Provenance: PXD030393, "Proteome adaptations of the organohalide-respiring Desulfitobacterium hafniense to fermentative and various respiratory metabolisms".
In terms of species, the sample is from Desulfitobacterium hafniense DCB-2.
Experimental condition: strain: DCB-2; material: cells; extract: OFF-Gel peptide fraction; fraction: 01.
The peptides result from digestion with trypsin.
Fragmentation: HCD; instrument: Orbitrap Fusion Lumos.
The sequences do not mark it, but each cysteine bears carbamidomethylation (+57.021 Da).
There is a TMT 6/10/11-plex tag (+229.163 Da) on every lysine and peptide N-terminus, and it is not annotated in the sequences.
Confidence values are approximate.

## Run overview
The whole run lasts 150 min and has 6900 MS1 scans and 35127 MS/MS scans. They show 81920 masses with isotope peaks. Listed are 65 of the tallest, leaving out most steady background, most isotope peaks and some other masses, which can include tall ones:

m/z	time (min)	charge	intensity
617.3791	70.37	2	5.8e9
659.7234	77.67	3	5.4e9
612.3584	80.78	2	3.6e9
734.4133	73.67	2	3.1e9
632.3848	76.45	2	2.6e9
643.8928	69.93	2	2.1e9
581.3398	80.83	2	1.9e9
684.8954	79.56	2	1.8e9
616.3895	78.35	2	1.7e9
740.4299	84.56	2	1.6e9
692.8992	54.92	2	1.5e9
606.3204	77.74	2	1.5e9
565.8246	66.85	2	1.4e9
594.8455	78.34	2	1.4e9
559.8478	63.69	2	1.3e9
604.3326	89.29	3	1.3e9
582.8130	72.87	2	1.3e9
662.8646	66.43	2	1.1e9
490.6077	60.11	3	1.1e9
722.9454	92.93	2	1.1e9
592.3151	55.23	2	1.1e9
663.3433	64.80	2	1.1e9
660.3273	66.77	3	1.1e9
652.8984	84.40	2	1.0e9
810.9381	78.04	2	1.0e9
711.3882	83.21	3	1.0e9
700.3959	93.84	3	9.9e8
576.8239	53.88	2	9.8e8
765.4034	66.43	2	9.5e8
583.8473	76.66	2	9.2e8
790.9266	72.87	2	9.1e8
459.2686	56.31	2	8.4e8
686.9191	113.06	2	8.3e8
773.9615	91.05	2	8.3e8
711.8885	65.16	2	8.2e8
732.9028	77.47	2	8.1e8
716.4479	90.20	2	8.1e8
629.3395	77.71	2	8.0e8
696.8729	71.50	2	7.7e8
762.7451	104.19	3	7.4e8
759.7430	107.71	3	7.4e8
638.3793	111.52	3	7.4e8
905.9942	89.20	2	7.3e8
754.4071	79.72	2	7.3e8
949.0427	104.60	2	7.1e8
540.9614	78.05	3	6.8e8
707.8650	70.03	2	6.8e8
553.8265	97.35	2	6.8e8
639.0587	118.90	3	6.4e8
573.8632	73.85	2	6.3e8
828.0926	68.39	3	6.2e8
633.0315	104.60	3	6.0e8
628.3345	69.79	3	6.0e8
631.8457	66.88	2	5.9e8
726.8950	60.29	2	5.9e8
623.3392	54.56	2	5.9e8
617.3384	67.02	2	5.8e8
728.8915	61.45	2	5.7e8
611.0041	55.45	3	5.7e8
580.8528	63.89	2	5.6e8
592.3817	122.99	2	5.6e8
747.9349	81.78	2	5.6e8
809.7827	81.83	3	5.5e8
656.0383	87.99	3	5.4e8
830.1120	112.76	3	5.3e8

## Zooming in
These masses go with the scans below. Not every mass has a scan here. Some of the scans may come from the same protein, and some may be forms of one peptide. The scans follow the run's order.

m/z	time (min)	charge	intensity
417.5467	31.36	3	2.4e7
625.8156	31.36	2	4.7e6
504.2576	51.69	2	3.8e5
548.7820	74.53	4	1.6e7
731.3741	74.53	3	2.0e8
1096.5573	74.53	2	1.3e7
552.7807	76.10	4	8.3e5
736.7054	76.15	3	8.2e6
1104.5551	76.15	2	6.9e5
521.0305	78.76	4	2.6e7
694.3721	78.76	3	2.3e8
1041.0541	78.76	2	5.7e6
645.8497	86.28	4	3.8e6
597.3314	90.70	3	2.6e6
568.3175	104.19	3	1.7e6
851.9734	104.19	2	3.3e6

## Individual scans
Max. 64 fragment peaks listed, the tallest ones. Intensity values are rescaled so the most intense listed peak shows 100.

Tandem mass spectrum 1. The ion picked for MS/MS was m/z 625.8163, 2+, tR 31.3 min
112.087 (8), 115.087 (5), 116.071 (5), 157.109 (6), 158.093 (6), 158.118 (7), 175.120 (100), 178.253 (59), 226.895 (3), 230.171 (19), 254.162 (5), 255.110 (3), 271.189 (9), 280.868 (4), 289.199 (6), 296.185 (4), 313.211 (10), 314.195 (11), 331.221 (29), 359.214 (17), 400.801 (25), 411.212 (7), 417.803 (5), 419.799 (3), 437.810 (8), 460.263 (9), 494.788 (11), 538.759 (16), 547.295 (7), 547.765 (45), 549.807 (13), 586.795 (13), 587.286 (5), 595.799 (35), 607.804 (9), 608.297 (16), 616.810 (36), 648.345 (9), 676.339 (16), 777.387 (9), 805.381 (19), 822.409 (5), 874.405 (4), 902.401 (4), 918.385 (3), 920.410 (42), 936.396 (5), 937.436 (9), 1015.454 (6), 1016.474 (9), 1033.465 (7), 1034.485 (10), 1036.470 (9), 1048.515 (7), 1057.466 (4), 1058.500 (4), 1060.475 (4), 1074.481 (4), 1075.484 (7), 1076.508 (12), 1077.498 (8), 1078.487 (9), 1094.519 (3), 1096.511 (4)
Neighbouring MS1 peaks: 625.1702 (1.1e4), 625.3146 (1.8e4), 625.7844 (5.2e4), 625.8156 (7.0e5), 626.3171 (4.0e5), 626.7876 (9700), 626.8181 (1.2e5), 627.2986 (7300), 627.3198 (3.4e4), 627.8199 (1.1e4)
Peaks accounted for: 175.120 y1 +R | 331.221 y2 +R | 359.214 b1 +E | 460.263 b2 +T | 547.295 b3 +S | 676.339 b4 +E | 805.381 b5 +E | 920.410 b6 +D | 1076.508 b7 +R | 538.759 b7²⁺ | 157.109 y1-H2O | 158.093 y1-NH3 | 313.211 y2-H2O | 314.195 y2-NH3 | 874.405 y7-H2O | 902.401 b6-H2O | 1058.500 b7-H2O | 648.345 a4 | 777.387 a5 | 1048.515 a7 | 616.810 precursor-H2O²⁺ | 112.087 R-NH3 immonium | 230.171 intact tag
Sequence: ETSEEDRR
Probability correct: 99%
Next best: none in contention

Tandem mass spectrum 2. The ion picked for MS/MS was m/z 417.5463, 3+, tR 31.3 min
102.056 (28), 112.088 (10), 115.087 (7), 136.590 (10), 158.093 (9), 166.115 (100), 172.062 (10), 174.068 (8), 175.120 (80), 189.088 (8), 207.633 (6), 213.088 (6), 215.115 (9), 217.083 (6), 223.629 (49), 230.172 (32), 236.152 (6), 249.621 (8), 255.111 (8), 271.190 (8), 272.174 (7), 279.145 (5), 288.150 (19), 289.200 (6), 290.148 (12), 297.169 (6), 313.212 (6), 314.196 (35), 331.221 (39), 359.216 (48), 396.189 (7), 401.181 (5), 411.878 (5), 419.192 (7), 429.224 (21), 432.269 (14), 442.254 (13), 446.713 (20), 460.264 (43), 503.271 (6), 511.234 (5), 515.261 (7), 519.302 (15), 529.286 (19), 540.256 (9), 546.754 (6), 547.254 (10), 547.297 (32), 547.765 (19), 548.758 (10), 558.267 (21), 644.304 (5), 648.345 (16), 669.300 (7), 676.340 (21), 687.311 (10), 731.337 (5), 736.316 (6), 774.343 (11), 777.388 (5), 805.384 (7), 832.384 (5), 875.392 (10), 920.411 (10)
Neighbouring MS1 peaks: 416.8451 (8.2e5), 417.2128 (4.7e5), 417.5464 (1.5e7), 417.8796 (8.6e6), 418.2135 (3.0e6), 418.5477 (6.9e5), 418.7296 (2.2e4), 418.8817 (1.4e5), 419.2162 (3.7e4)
Same neutral mass as scan 1, in a different charge state and at about the same time. Shared peaks include that scan's b1, b2, b3, b4, b5, b6, y1 and y2.
Peaks accounted for: 175.120 y1 +R | 331.221 y2 +R | 166.115 y2²⁺ | 223.629 y3²⁺ +D | 288.150 y4²⁺ +E | 396.189 y6²⁺ +SE | 446.713 y7²⁺ +T | 359.216 b1 +E | 460.264 b2 +T | 547.297 b3 +S | 676.340 b4 +E | 805.384 b5 +E | 920.411 b6 +D | 158.093 y1-NH3 | 313.212 y2-H2O | 314.196 y2-NH3 | 429.224 y3-NH3 | 215.115 y3-NH3²⁺ | 558.267 y4-NH3 | 279.145 y4-H2O²⁺ | 687.311 y5-NH3 | 774.343 y6-NH3 | 875.392 y7-NH3 | 442.254 b2-H2O | 529.286 b3-H2O | 432.269 a2 | 519.302 a3 | 648.345 a4 | 777.388 a5 | 189.088 TS internal | 217.083 SE internal | 401.181 EDR internal | 102.056 E immonium | 112.088 R-NH3 immonium | 230.172 intact tag
Sequence: ETSEEDRR
Probability correct: 99%
Next best: none in contention

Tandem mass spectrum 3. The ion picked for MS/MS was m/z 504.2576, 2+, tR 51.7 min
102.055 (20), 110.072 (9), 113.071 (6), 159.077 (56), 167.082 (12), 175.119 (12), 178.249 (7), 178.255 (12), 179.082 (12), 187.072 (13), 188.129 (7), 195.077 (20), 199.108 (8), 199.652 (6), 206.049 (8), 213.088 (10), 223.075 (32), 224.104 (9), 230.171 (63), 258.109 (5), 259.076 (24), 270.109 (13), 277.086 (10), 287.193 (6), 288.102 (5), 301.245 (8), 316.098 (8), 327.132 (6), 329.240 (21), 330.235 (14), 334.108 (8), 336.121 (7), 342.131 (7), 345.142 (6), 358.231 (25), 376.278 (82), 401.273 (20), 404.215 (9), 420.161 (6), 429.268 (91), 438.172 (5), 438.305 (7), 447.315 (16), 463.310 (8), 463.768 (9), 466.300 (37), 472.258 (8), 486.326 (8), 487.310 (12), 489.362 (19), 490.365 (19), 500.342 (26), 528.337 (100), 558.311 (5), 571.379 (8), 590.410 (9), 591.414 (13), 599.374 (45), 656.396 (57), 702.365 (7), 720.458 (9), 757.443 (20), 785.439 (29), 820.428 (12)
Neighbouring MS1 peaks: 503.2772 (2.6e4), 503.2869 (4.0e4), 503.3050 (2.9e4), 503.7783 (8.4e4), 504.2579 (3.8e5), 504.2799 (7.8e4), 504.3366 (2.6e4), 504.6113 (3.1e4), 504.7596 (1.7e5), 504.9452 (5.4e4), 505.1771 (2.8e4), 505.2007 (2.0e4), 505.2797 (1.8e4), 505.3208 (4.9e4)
Peaks accounted for: 223.075 y2 +M(ox)G | 287.193 b1 +G | 358.231 b2 +A | 429.268 b3 +A | 528.337 b4 +V | 599.374 b5 +A | 656.396 b6 +G | 785.439 b7 +E | 159.077 y2-CH4SO | 334.108 y3-H2O | 345.142 y4-CH4SO | 330.235 a2 | 401.273 a3 | 500.342 a4 | 571.379 a5 | 757.443 a7 | 472.258 precursor-CH4SO²⁺ | 258.109 AGE internal | 102.055 E immonium | 230.171 intact tag
Sequence: GAAVAGEM(ox)G
Probability correct: 99%
Next best: none in contention

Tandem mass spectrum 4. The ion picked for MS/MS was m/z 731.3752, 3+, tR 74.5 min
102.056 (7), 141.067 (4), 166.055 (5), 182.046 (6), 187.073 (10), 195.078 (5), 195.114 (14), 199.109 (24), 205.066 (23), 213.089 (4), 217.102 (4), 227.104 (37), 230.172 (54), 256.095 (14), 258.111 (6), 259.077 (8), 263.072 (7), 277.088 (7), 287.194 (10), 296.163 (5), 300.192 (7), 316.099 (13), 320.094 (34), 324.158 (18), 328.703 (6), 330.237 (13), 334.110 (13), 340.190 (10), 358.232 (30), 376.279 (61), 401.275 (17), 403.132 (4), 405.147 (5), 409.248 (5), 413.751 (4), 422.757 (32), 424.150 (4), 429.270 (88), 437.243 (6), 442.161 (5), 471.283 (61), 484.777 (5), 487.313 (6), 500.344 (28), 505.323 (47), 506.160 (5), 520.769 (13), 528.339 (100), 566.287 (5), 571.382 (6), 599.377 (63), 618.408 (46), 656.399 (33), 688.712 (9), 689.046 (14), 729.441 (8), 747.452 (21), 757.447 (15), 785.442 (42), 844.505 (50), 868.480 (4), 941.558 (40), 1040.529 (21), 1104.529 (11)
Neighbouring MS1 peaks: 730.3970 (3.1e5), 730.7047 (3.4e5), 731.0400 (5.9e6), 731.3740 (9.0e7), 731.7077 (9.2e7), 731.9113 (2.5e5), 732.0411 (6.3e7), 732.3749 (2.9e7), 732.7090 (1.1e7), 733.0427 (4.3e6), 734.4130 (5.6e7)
Against scan 3, this peptide measures about 1184.60 Da heavier. Shared peaks include scan 3's b1, b2, b3, b4, b5, b6 and b7.
Peaks accounted for: 376.279 y1 +K | 505.323 y2 +E | 618.408 y3 +L | 747.452 y4 +E | 844.505 y5 +P | 422.757 y5²⁺ | 941.558 y6 +P | 471.283 y6²⁺ | 287.194 b1 +G | 358.232 b2 +A | 429.270 b3 +A | 528.339 b4 +V | 599.377 b5 +A | 656.399 b6 +G | 785.442 b7 +E | 1104.529 b10 +M(ox)GD | 487.313 y2-H2O | 729.441 y4-H2O | 413.751 y5-H2O²⁺ | 868.480 b8-CH4SO | 1040.529 b10-CH4SO | 330.237 a2 | 401.275 a3 | 500.344 a4 | 571.382 a5 | 757.447 a7 | 187.073 GE internal | 195.114 PP internal | 199.109 PE-CO internal | 205.066 M(ox)G internal | 227.104 PE internal | 258.111 AGE internal | 259.077 EM(ox)-H2O internal | 263.072 DM(ox) internal | 277.088 EM(ox) internal | 316.099 GEM(ox)-H2O internal | 320.094 M(ox)GD internal | 324.158 PPE internal | 334.110 GEM(ox) internal | 340.190 PEL internal | 405.147 AGEM(ox) internal | 437.243 PPEL internal | 566.287 PPELE internal | 102.056 E immonium | 230.172 intact tag
Sequence: GAAVAGEM(ox)GDM(ox)PPELEK
Probability correct: 99%
Next best: none in contention

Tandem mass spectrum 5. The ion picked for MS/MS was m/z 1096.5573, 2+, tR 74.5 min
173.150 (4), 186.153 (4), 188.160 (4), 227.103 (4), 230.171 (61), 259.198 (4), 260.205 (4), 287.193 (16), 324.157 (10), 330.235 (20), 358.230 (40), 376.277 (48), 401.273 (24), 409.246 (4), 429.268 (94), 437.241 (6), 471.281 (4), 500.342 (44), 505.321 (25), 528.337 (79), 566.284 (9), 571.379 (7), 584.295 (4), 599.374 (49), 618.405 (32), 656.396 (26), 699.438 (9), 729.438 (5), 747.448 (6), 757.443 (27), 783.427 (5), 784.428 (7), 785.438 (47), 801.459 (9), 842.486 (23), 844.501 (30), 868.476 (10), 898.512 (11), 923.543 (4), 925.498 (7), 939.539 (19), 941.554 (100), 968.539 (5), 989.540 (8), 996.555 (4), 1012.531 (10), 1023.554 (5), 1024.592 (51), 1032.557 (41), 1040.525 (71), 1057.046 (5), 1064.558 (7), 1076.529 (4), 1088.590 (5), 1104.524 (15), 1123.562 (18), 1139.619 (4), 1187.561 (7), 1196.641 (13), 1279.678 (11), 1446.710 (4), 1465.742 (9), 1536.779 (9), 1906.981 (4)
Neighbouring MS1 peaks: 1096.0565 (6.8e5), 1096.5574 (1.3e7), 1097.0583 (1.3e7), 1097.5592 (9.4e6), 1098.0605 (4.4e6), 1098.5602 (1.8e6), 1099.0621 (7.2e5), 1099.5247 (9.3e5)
Same neutral mass as scan 4, at another charge and at about the same time. The peaks in common include scan 4's b7, b10, y1, y2, y3, y4, y5 and y6.
Peaks accounted for: 376.277 y1 +K | 505.321 y2 +E | 618.405 y3 +L | 747.448 y4 +E | 844.501 y5 +P | 941.554 y6 +P | 1088.590 y7 +M(ox) | 287.193 b1 +G | 358.230 b2 +A | 429.268 b3 +A | 528.337 b4 +V | 599.374 b5 +A | 656.396 b6 +G | 785.438 b7 +E | 1104.524 b10 +M(ox)GD | 729.438 y4-H2O | 923.543 y6-H2O | 1024.592 y7-CH4SO | 1139.619 y8-CH4SO | 1196.641 y9-CH4SO | 868.476 b8-CH4SO | 925.498 b9-CH4SO | 1040.525 b10-CH4SO | 1187.561 b11-CH4SO | 259.198 a1 | 330.235 a2 | 401.273 a3 | 500.342 a4 | 571.379 a5 | 757.443 a7 | 1076.529 a10 | 1064.558 precursor-CH4SO²⁺ | 227.103 PE internal | 324.157 PPE internal | 437.241 PPEL internal | 566.284 PPELE internal | 230.171 intact tag
Sequence: GAAVAGEM(ox)GDM(ox)PPELEK
Probability correct: 99%
Next best: none in contention

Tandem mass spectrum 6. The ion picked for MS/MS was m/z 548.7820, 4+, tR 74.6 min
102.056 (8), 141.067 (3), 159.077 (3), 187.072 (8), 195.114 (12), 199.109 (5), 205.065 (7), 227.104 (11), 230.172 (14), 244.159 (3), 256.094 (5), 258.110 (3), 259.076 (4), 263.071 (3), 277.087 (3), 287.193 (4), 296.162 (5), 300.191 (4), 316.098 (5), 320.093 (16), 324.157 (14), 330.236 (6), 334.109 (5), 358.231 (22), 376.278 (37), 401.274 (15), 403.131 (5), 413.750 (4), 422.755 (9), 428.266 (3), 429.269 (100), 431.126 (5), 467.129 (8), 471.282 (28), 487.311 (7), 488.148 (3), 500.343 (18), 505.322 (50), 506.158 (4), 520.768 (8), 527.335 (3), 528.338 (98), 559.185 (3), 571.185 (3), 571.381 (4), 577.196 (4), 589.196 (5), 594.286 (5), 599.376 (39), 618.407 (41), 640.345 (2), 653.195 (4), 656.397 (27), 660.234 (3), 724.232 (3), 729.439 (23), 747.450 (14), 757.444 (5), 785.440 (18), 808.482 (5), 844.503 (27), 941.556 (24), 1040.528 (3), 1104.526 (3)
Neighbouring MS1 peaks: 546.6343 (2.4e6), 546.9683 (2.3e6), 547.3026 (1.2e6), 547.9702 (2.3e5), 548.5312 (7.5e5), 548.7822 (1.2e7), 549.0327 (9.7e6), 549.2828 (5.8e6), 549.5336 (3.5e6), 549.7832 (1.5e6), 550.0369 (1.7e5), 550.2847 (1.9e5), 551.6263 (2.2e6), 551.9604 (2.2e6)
Same neutral mass as scan 5, in a different charge state and at about the same time. Recurring here: that scan's b7, b10, y1, y2, y3, y4, y5 and y6.
Peaks accounted for: 376.278 y1 +K | 505.322 y2 +E | 618.407 y3 +L | 747.450 y4 +E | 844.503 y5 +P | 422.755 y5²⁺ | 941.556 y6 +P | 471.282 y6²⁺ | 287.193 b1 +G | 358.231 b2 +A | 429.269 b3 +A | 528.338 b4 +V | 599.376 b5 +A | 656.397 b6 +G | 785.440 b7 +E | 1104.526 b10 +M(ox)GD | 487.311 y2-H2O | 244.159 y2-H2O²⁺ | 729.439 y4-H2O | 413.750 y5-H2O²⁺ | 1040.528 b10-CH4SO | 330.236 a2 | 401.274 a3 | 500.343 a4 | 571.381 a5 | 757.444 a7 | 159.077 GE-CO internal | 187.072 GE internal | 195.114 PP internal | 199.109 PE-CO internal | 205.065 M(ox)G internal | 227.104 PE internal | 258.110 AGE internal | 259.076 EM(ox)-H2O internal | 263.071 DM(ox) internal | 277.087 EM(ox) internal | 316.098 GEM(ox)-H2O internal | 320.093 M(ox)GD internal | 324.157 PPE internal | 334.109 GEM(ox) internal | 467.129 M(ox)GDM(ox) internal | 102.056 E immonium | 230.172 intact tag
Sequence: GAAVAGEM(ox)GDM(ox)PPELEK
Probability correct: 99%
Next best: none in contention

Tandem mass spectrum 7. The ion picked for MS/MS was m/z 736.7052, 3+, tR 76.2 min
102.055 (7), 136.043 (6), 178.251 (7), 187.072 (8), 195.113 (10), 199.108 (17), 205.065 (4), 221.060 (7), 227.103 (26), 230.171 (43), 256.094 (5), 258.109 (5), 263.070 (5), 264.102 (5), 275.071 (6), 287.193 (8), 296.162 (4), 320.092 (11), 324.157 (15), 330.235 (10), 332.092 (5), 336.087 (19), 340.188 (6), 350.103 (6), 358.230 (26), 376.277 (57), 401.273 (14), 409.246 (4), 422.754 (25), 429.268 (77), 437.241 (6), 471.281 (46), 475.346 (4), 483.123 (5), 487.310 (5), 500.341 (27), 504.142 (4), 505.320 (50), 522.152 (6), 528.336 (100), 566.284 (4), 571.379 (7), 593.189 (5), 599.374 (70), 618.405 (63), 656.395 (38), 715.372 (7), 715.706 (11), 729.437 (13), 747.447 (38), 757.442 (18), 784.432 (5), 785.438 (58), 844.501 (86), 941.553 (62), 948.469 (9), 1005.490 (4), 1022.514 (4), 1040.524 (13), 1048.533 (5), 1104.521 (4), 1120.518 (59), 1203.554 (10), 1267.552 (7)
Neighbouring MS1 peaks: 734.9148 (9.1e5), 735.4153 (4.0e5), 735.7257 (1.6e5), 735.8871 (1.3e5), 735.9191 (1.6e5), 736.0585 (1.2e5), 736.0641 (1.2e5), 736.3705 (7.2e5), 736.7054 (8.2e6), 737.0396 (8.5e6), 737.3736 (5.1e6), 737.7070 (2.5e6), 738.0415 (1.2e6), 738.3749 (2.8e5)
Relative to scan 4, this peptide measures about 15.99 Da heavier. Recurring here: scan 4's y1, y2, y3, y4, y5, y5²⁺, y6 and y6²⁺. Shifted by that mass: scan 4's b10 to 1120.518.
Peaks accounted for: 376.277 y1 +K | 505.320 y2 +E | 618.405 y3 +L | 747.447 y4 +E | 844.501 y5 +P | 422.754 y5²⁺ | 941.553 y6 +P | 471.281 y6²⁺ | 287.193 b1 +G | 358.230 b2 +A | 429.268 b3 +A | 528.336 b4 +V | 599.374 b5 +A | 656.395 b6 +G | 785.438 b7 +E | 948.469 b8 +M(diox) | 1005.490 b9 +G | 1120.518 b10 +D | 1267.552 b11 +M(ox) | 487.310 y2-H2O | 729.437 y4-H2O | 1203.554 b11-CH4SO | 330.235 a2 | 401.273 a3 | 500.341 a4 | 571.379 a5 | 757.442 a7 | 715.372 precursor-CH4SO³⁺ | 187.072 GE internal | 195.113 PP internal | 199.108 PE-CO internal | 221.060 M(diox)G internal | 227.103 PE internal | 258.109 AGE internal | 263.070 DM(ox) internal | 320.092 GDM(ox) internal | 324.157 PPE internal | 332.092 GEM(diox)-H2O internal | 336.087 M(diox)GD internal | 340.188 PEL internal | 350.103 GEM(diox) internal | 437.241 PPEL internal | 483.123 M(diox)GDM(ox) internal | 566.284 PPELE internal | 102.055 E immonium | 230.171 intact tag | 715.706 precursor-CH4SO³⁺ iso1
Sequence: GAAVAGEM(diox)GDM(ox)PPELEK
Probability correct: 90%
Next best: none in contention

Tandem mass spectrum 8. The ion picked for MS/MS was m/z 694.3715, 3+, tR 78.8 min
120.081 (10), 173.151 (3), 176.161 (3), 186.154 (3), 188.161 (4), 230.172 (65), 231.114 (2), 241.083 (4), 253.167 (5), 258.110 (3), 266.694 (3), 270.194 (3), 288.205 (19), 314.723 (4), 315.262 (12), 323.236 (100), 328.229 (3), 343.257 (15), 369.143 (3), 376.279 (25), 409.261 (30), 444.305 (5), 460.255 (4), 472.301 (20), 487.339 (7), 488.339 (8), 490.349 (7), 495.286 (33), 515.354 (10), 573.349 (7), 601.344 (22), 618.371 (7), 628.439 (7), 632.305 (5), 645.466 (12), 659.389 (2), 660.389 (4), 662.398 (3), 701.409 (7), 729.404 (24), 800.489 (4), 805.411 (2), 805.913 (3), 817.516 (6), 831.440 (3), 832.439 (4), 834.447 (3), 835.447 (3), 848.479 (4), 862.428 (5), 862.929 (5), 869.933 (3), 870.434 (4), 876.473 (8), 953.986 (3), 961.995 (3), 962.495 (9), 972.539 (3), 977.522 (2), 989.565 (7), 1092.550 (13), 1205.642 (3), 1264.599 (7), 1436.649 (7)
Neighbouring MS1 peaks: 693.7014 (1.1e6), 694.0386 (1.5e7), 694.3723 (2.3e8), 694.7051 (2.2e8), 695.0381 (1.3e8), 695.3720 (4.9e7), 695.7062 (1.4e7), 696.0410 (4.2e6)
Peaks accounted for: 376.279 y1 +K | 266.694 y2²⁺ +R | 645.466 y3 +L | 323.236 y3²⁺ | 817.516 y5 +GD | 409.261 y5²⁺ | 989.565 y7 +GD | 495.286 y7²⁺ | 1205.642 y9 +TD | 805.411 y12²⁺ +EQF | 869.933 y13²⁺ +E | 343.257 b1 +L | 472.301 b2 +E | 601.344 b3 +E | 729.404 b4 +Q | 876.473 b5 +F | 977.522 b6 +T | 1092.550 b7 +D | 1264.599 b9 +GD | 1436.649 b11 +GD | 515.354 y2-NH3 | 628.439 y3-NH3 | 314.723 y3-NH3²⁺ | 800.489 y5-NH3 | 972.539 y7-NH3 | 315.262 a1 | 444.305 a2 | 573.349 a3 | 701.409 a4 | 848.479 a5 | 258.110 EQ internal | 270.194 LR internal | 120.081 F immonium | 230.172 intact tag | 805.913 y12²⁺ iso1 | 870.434 y13²⁺ iso1
Sequence: LEEQFTDGDGDLRK
Probability correct: 99%
Next best: none in contention

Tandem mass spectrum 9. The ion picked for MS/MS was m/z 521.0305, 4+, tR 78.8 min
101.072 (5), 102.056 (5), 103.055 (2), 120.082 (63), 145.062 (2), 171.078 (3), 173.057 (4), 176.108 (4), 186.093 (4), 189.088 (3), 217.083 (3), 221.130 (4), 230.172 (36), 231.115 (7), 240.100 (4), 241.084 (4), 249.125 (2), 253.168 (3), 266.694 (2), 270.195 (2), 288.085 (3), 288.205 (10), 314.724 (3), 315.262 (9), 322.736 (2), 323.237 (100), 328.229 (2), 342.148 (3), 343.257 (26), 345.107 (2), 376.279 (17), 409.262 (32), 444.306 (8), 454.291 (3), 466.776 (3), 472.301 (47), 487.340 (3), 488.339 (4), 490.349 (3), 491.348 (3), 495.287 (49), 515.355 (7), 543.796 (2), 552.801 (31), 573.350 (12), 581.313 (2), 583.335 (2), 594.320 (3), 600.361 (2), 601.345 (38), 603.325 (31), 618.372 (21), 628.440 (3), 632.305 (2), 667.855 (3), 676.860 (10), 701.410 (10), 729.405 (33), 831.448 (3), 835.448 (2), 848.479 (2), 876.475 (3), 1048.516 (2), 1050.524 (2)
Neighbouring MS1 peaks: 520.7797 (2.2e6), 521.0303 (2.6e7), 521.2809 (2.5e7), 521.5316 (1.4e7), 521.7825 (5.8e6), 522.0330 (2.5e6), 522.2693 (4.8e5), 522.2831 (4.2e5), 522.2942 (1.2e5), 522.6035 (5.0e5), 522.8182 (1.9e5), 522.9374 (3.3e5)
The same neutral mass as scan 8, in a different charge state and at about the same time. Recurring here: scan 8's b3, b4, b5, y1, y2²⁺, y3²⁺, y5²⁺ and y7²⁺.
Peaks accounted for: 376.279 y1 +K | 266.694 y2²⁺ +R | 323.237 y3²⁺ +L | 409.262 y5²⁺ +GD | 466.776 y6²⁺ +D | 495.287 y7²⁺ +G | 552.801 y8²⁺ +D | 603.325 y9²⁺ +T | 676.860 y10²⁺ +F | 343.257 b1 +L | 472.301 b2 +E | 601.345 b3 +E | 729.405 b4 +Q | 876.475 b5 +F | 515.355 y2-NH3 | 628.440 y3-NH3 | 314.724 y3-NH3²⁺ | 543.796 y8-H2O²⁺ | 594.320 y9-H2O²⁺ | 667.855 y10-H2O²⁺ | 454.291 b2-H2O | 583.335 b3-H2O | 315.262 a1 | 444.306 a2 | 573.350 a3 | 701.410 a4 | 848.479 a5 | 145.062 DG-CO internal | 173.057 DG internal | 189.088 TD-CO internal | 217.083 TD internal | 221.130 FT-CO internal | 231.115 FT-H2O internal | 249.125 FT internal | 270.195 LR internal | 288.085 DGD internal | 345.107 DGDG internal | 101.072 Q immonium | 102.056 E immonium | 120.082 F immonium | 230.172 intact tag
Sequence: LEEQFTDGDGDLRK
Probability correct: 99%
Next best: none in contention

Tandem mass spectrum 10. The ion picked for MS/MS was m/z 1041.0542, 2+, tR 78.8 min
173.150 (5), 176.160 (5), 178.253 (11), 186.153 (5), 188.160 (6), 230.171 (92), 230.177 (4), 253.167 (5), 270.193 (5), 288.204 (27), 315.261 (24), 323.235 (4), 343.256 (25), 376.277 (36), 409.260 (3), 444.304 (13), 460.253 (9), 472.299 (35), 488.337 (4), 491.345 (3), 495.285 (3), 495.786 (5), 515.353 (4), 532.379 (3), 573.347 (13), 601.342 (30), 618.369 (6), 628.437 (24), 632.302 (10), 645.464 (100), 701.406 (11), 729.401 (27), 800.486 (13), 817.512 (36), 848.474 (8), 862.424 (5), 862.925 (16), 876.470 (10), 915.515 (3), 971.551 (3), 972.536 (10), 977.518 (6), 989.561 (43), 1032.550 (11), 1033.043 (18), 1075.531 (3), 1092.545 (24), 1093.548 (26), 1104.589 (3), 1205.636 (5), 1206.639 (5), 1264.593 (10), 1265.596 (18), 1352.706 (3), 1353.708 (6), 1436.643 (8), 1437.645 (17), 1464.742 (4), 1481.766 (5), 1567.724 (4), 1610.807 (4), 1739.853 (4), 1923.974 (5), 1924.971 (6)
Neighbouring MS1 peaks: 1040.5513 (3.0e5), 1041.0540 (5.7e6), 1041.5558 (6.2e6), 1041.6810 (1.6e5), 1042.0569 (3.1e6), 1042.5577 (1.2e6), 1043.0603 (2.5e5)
Same neutral mass as scan 9, in a different charge state and at about the same time. Shared peaks include scan 9's b1, b2, b3, b4, b5, y1 and y7²⁺.
Peaks accounted for: 376.277 y1 +K | 532.379 y2 +R | 645.464 y3 +L | 817.512 y5 +GD | 989.561 y7 +GD | 495.285 y7²⁺ | 1104.589 y8 +D | 1205.636 y9 +T | 1352.706 y10 +F | 343.256 b1 +L | 472.299 b2 +E | 601.342 b3 +E | 729.401 b4 +Q | 876.470 b5 +F | 977.518 b6 +T | 1092.545 b7 +D | 1264.593 b9 +GD | 1436.643 b11 +GD | 515.353 y2-NH3 | 628.437 y3-NH3 | 800.486 y5-NH3 | 915.515 y6-NH3 | 971.551 y7-H2O | 972.536 y7-NH3 | 315.261 a1 | 444.304 a2 | 573.347 a3 | 701.406 a4 | 848.474 a5 | 1032.550 precursor-NH3²⁺ | 270.193 LR internal | 230.171 intact tag | 1033.043 precursor-NH3²⁺ iso1 | 1093.548 b7 iso1 | 1206.639 y9 iso1
Sequence: LEEQFTDGDGDLRK
Probability correct: 99%
Next best: none in contention

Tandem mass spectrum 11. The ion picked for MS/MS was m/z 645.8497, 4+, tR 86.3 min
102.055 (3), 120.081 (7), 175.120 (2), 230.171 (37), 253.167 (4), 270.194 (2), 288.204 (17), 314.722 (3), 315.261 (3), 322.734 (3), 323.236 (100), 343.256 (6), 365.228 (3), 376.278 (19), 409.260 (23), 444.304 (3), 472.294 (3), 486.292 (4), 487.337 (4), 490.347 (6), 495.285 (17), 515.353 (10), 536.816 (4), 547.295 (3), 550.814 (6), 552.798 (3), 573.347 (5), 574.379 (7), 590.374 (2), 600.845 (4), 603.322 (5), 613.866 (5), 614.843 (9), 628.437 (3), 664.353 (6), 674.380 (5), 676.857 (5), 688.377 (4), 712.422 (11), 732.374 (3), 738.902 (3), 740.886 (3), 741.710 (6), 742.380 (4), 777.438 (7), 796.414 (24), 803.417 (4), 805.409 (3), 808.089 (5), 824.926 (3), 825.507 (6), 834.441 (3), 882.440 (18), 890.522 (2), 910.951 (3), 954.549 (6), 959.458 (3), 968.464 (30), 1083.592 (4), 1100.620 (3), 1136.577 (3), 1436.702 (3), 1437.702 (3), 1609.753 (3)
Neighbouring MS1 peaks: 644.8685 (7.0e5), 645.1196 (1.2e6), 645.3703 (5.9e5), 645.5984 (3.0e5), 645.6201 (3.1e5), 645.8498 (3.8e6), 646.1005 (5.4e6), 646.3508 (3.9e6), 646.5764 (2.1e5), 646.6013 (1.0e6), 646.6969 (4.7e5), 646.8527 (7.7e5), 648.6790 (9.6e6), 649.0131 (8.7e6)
Compared with scan 10, this peptide measures about 499.28 Da heavier. Recurring here: scan 10's b1, y1 and y7²⁺. Shifted by that mass: that scan's b3 to 1100.620 (b7 here).
Peaks accounted for: 376.278 y1 +K | 323.236 y3²⁺ +LR | 409.260 y5²⁺ +GD | 495.285 y7²⁺ +GD | 552.798 y8²⁺ +D | 603.322 y9²⁺ +T | 676.857 y10²⁺ +F | 740.886 y11²⁺ +Q | 805.409 y12²⁺ +E | 343.256 b1 +I | 444.304 b2 +T | 573.347 b3 +E | 365.228 b4²⁺ +R | 486.292 b6²⁺ +LE | 1100.620 b7 +E | 550.814 b7²⁺ | 614.843 b8²⁺ +Q | 688.377 b9²⁺ +F | 738.902 b10²⁺ +T | 796.414 b11²⁺ +D | 824.926 b12²⁺ +G | 882.440 b13²⁺ +D | 910.951 b14²⁺ +G | 968.464 b15²⁺ +D | 515.353 y2-NH3 | 628.437 y3-NH3 | 314.722 y3-NH3²⁺ | 732.374 y11-NH3²⁺ | 712.422 b4-NH3 | 825.507 b5-NH3 | 954.549 b6-NH3 | 1083.592 b7-NH3 | 959.458 b15-H2O²⁺ | 315.261 a1 | 270.194 RL internal | 102.055 E immonium | 120.081 F immonium | 230.171 intact tag
Sequence: ITERLEEQFTDGDGDLRK
Probability correct: 99%
Next best: none in contention

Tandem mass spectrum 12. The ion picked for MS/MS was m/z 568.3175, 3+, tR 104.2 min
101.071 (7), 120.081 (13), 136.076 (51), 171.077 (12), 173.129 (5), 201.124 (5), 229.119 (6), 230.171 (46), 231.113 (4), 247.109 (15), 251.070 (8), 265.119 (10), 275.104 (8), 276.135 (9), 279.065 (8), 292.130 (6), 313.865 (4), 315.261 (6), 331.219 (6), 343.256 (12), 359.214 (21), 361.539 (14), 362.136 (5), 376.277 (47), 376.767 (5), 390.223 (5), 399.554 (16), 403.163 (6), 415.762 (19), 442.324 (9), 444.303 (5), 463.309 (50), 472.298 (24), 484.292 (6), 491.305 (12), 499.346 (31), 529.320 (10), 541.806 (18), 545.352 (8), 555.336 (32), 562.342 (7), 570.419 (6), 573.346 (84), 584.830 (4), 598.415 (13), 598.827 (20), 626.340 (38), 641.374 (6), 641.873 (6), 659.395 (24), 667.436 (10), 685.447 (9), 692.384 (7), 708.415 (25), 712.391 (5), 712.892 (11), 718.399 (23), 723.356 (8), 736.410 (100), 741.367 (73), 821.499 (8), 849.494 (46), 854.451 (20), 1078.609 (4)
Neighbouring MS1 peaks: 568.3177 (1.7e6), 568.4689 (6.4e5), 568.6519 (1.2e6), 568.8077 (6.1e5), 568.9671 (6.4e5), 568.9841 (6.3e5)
Peaks accounted for: 376.277 y1 +K | 463.309 y2 +S | 626.340 y3 +M(diox) | 741.367 y4 +D | 854.451 y5 +L | 359.214 b1 +E | 472.298 b2 +L | 573.346 b3 +T | 736.410 b4 +Y | 849.494 b5 +L | 723.356 y4-H2O | 555.336 b3-H2O | 718.399 b4-H2O | 331.219 a1 | 444.303 a2 | 545.352 a3 | 708.415 a4 | 821.499 a5 | 201.124 LD-CO internal | 229.119 LD internal | 247.109 TY-H2O internal | 251.070 M(diox)S internal | 265.119 TY internal | 279.065 DM(diox) internal | 136.076 Y immonium | 230.171 intact tag
Sequence: ELTYLLDM(diox)SK
Probability correct: 90%
Next best: none in contention

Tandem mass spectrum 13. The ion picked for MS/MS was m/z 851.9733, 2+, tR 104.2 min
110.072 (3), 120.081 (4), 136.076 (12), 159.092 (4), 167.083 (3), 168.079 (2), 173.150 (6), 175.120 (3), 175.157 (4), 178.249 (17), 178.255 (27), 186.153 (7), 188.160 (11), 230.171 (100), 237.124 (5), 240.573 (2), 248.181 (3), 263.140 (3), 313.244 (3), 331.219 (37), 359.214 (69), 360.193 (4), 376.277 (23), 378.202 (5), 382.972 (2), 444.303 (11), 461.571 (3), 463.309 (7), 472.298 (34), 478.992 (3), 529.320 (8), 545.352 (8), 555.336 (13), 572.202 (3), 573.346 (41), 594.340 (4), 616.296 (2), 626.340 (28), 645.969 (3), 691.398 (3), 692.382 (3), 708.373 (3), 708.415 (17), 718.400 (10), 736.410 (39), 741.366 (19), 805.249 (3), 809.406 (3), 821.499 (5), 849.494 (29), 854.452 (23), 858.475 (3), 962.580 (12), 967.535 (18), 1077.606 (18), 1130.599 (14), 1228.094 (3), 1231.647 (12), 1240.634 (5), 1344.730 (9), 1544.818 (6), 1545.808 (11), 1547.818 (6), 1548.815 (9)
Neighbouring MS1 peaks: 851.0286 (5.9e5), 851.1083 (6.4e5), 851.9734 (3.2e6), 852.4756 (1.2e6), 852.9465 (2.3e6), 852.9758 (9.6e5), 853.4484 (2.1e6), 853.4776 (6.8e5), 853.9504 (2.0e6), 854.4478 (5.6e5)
Same neutral mass as scan 12, at another charge and at about the same time. Shared peaks include that scan's b3, b4, b5, y1, y2, y3, y4 and y5.
Peaks accounted for: 376.277 y1 +K | 463.309 y2 +S | 626.340 y3 +M(diox) | 741.366 y4 +D | 854.452 y5 +L | 967.535 y6 +L | 1130.599 y7 +Y | 1231.647 y8 +T | 1344.730 y9 +L | 359.214 b1 +E | 472.298 b2 +L | 573.346 b3 +T | 736.410 b4 +Y | 849.494 b5 +L | 962.580 b6 +L | 1077.606 b7 +D | 1240.634 b8 +M(diox) | 555.336 b3-H2O | 718.400 b4-H2O | 331.219 a1 | 444.303 a2 | 545.352 a3 | 708.415 a4 | 821.499 a5 | 360.193 LTY-H2O internal | 378.202 LTY internal | 136.076 Y immonium | 230.171 intact tag
Sequence: ELTYLLDM(diox)SK
Probability correct: 90%
Next best: none in contention

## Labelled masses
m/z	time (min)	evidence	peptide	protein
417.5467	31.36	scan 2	ETSEEDRR	Transcriptional regulator, MarR family (B8G0X2)
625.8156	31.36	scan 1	ETSEEDRR	Transcriptional regulator, MarR family (B8G0X2)
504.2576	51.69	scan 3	GAAVAGEM(ox)G	Transcriptional regulator, MarR family (B8G0X2)
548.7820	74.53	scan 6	GAAVAGEM(ox)GDM(ox)PPELEK	Transcriptional regulator, MarR family (B8G0X2)
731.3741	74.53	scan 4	GAAVAGEM(ox)GDM(ox)PPELEK	Transcriptional regulator, MarR family (B8G0X2)
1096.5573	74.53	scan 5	GAAVAGEM(ox)GDM(ox)PPELEK	Transcriptional regulator, MarR family (B8G0X2)
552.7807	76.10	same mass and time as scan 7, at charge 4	GAAVAGEM(diox)GDM(ox)PPELEK	Transcriptional regulator, MarR family (B8G0X2)
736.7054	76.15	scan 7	GAAVAGEM(diox)GDM(ox)PPELEK	Transcriptional regulator, MarR family (B8G0X2)
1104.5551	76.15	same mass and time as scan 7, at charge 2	GAAVAGEM(diox)GDM(ox)PPELEK	Transcriptional regulator, MarR family (B8G0X2)
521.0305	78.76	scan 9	LEEQFTDGDGDLRK	Transcriptional regulator, MarR family (B8G0X2)
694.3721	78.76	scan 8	LEEQFTDGDGDLRK	Transcriptional regulator, MarR family (B8G0X2)
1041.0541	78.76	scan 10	LEEQFTDGDGDLRK	Transcriptional regulator, MarR family (B8G0X2)
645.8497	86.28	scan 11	ITERLEEQFTDGDGDLRK	Transcriptional regulator, MarR family (B8G0X2)
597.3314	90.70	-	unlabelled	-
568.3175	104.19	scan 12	ELTYLLDM(diox)SK	Transcriptional regulator, MarR family (B8G0X2)
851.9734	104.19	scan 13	ELTYLLDM(diox)SK	Transcriptional regulator, MarR family (B8G0X2)

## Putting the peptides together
- Scans 1, 2, 3, 4, 5, 6, 7, 8, 9, 10, 11, 12 and 13: 6 peptides of Transcriptional regulator, MarR family (Dhaf_0324, B8G0X2). These scans cover residues 57-66, 85-92, 102-118 and 138-155 of its 203 residues.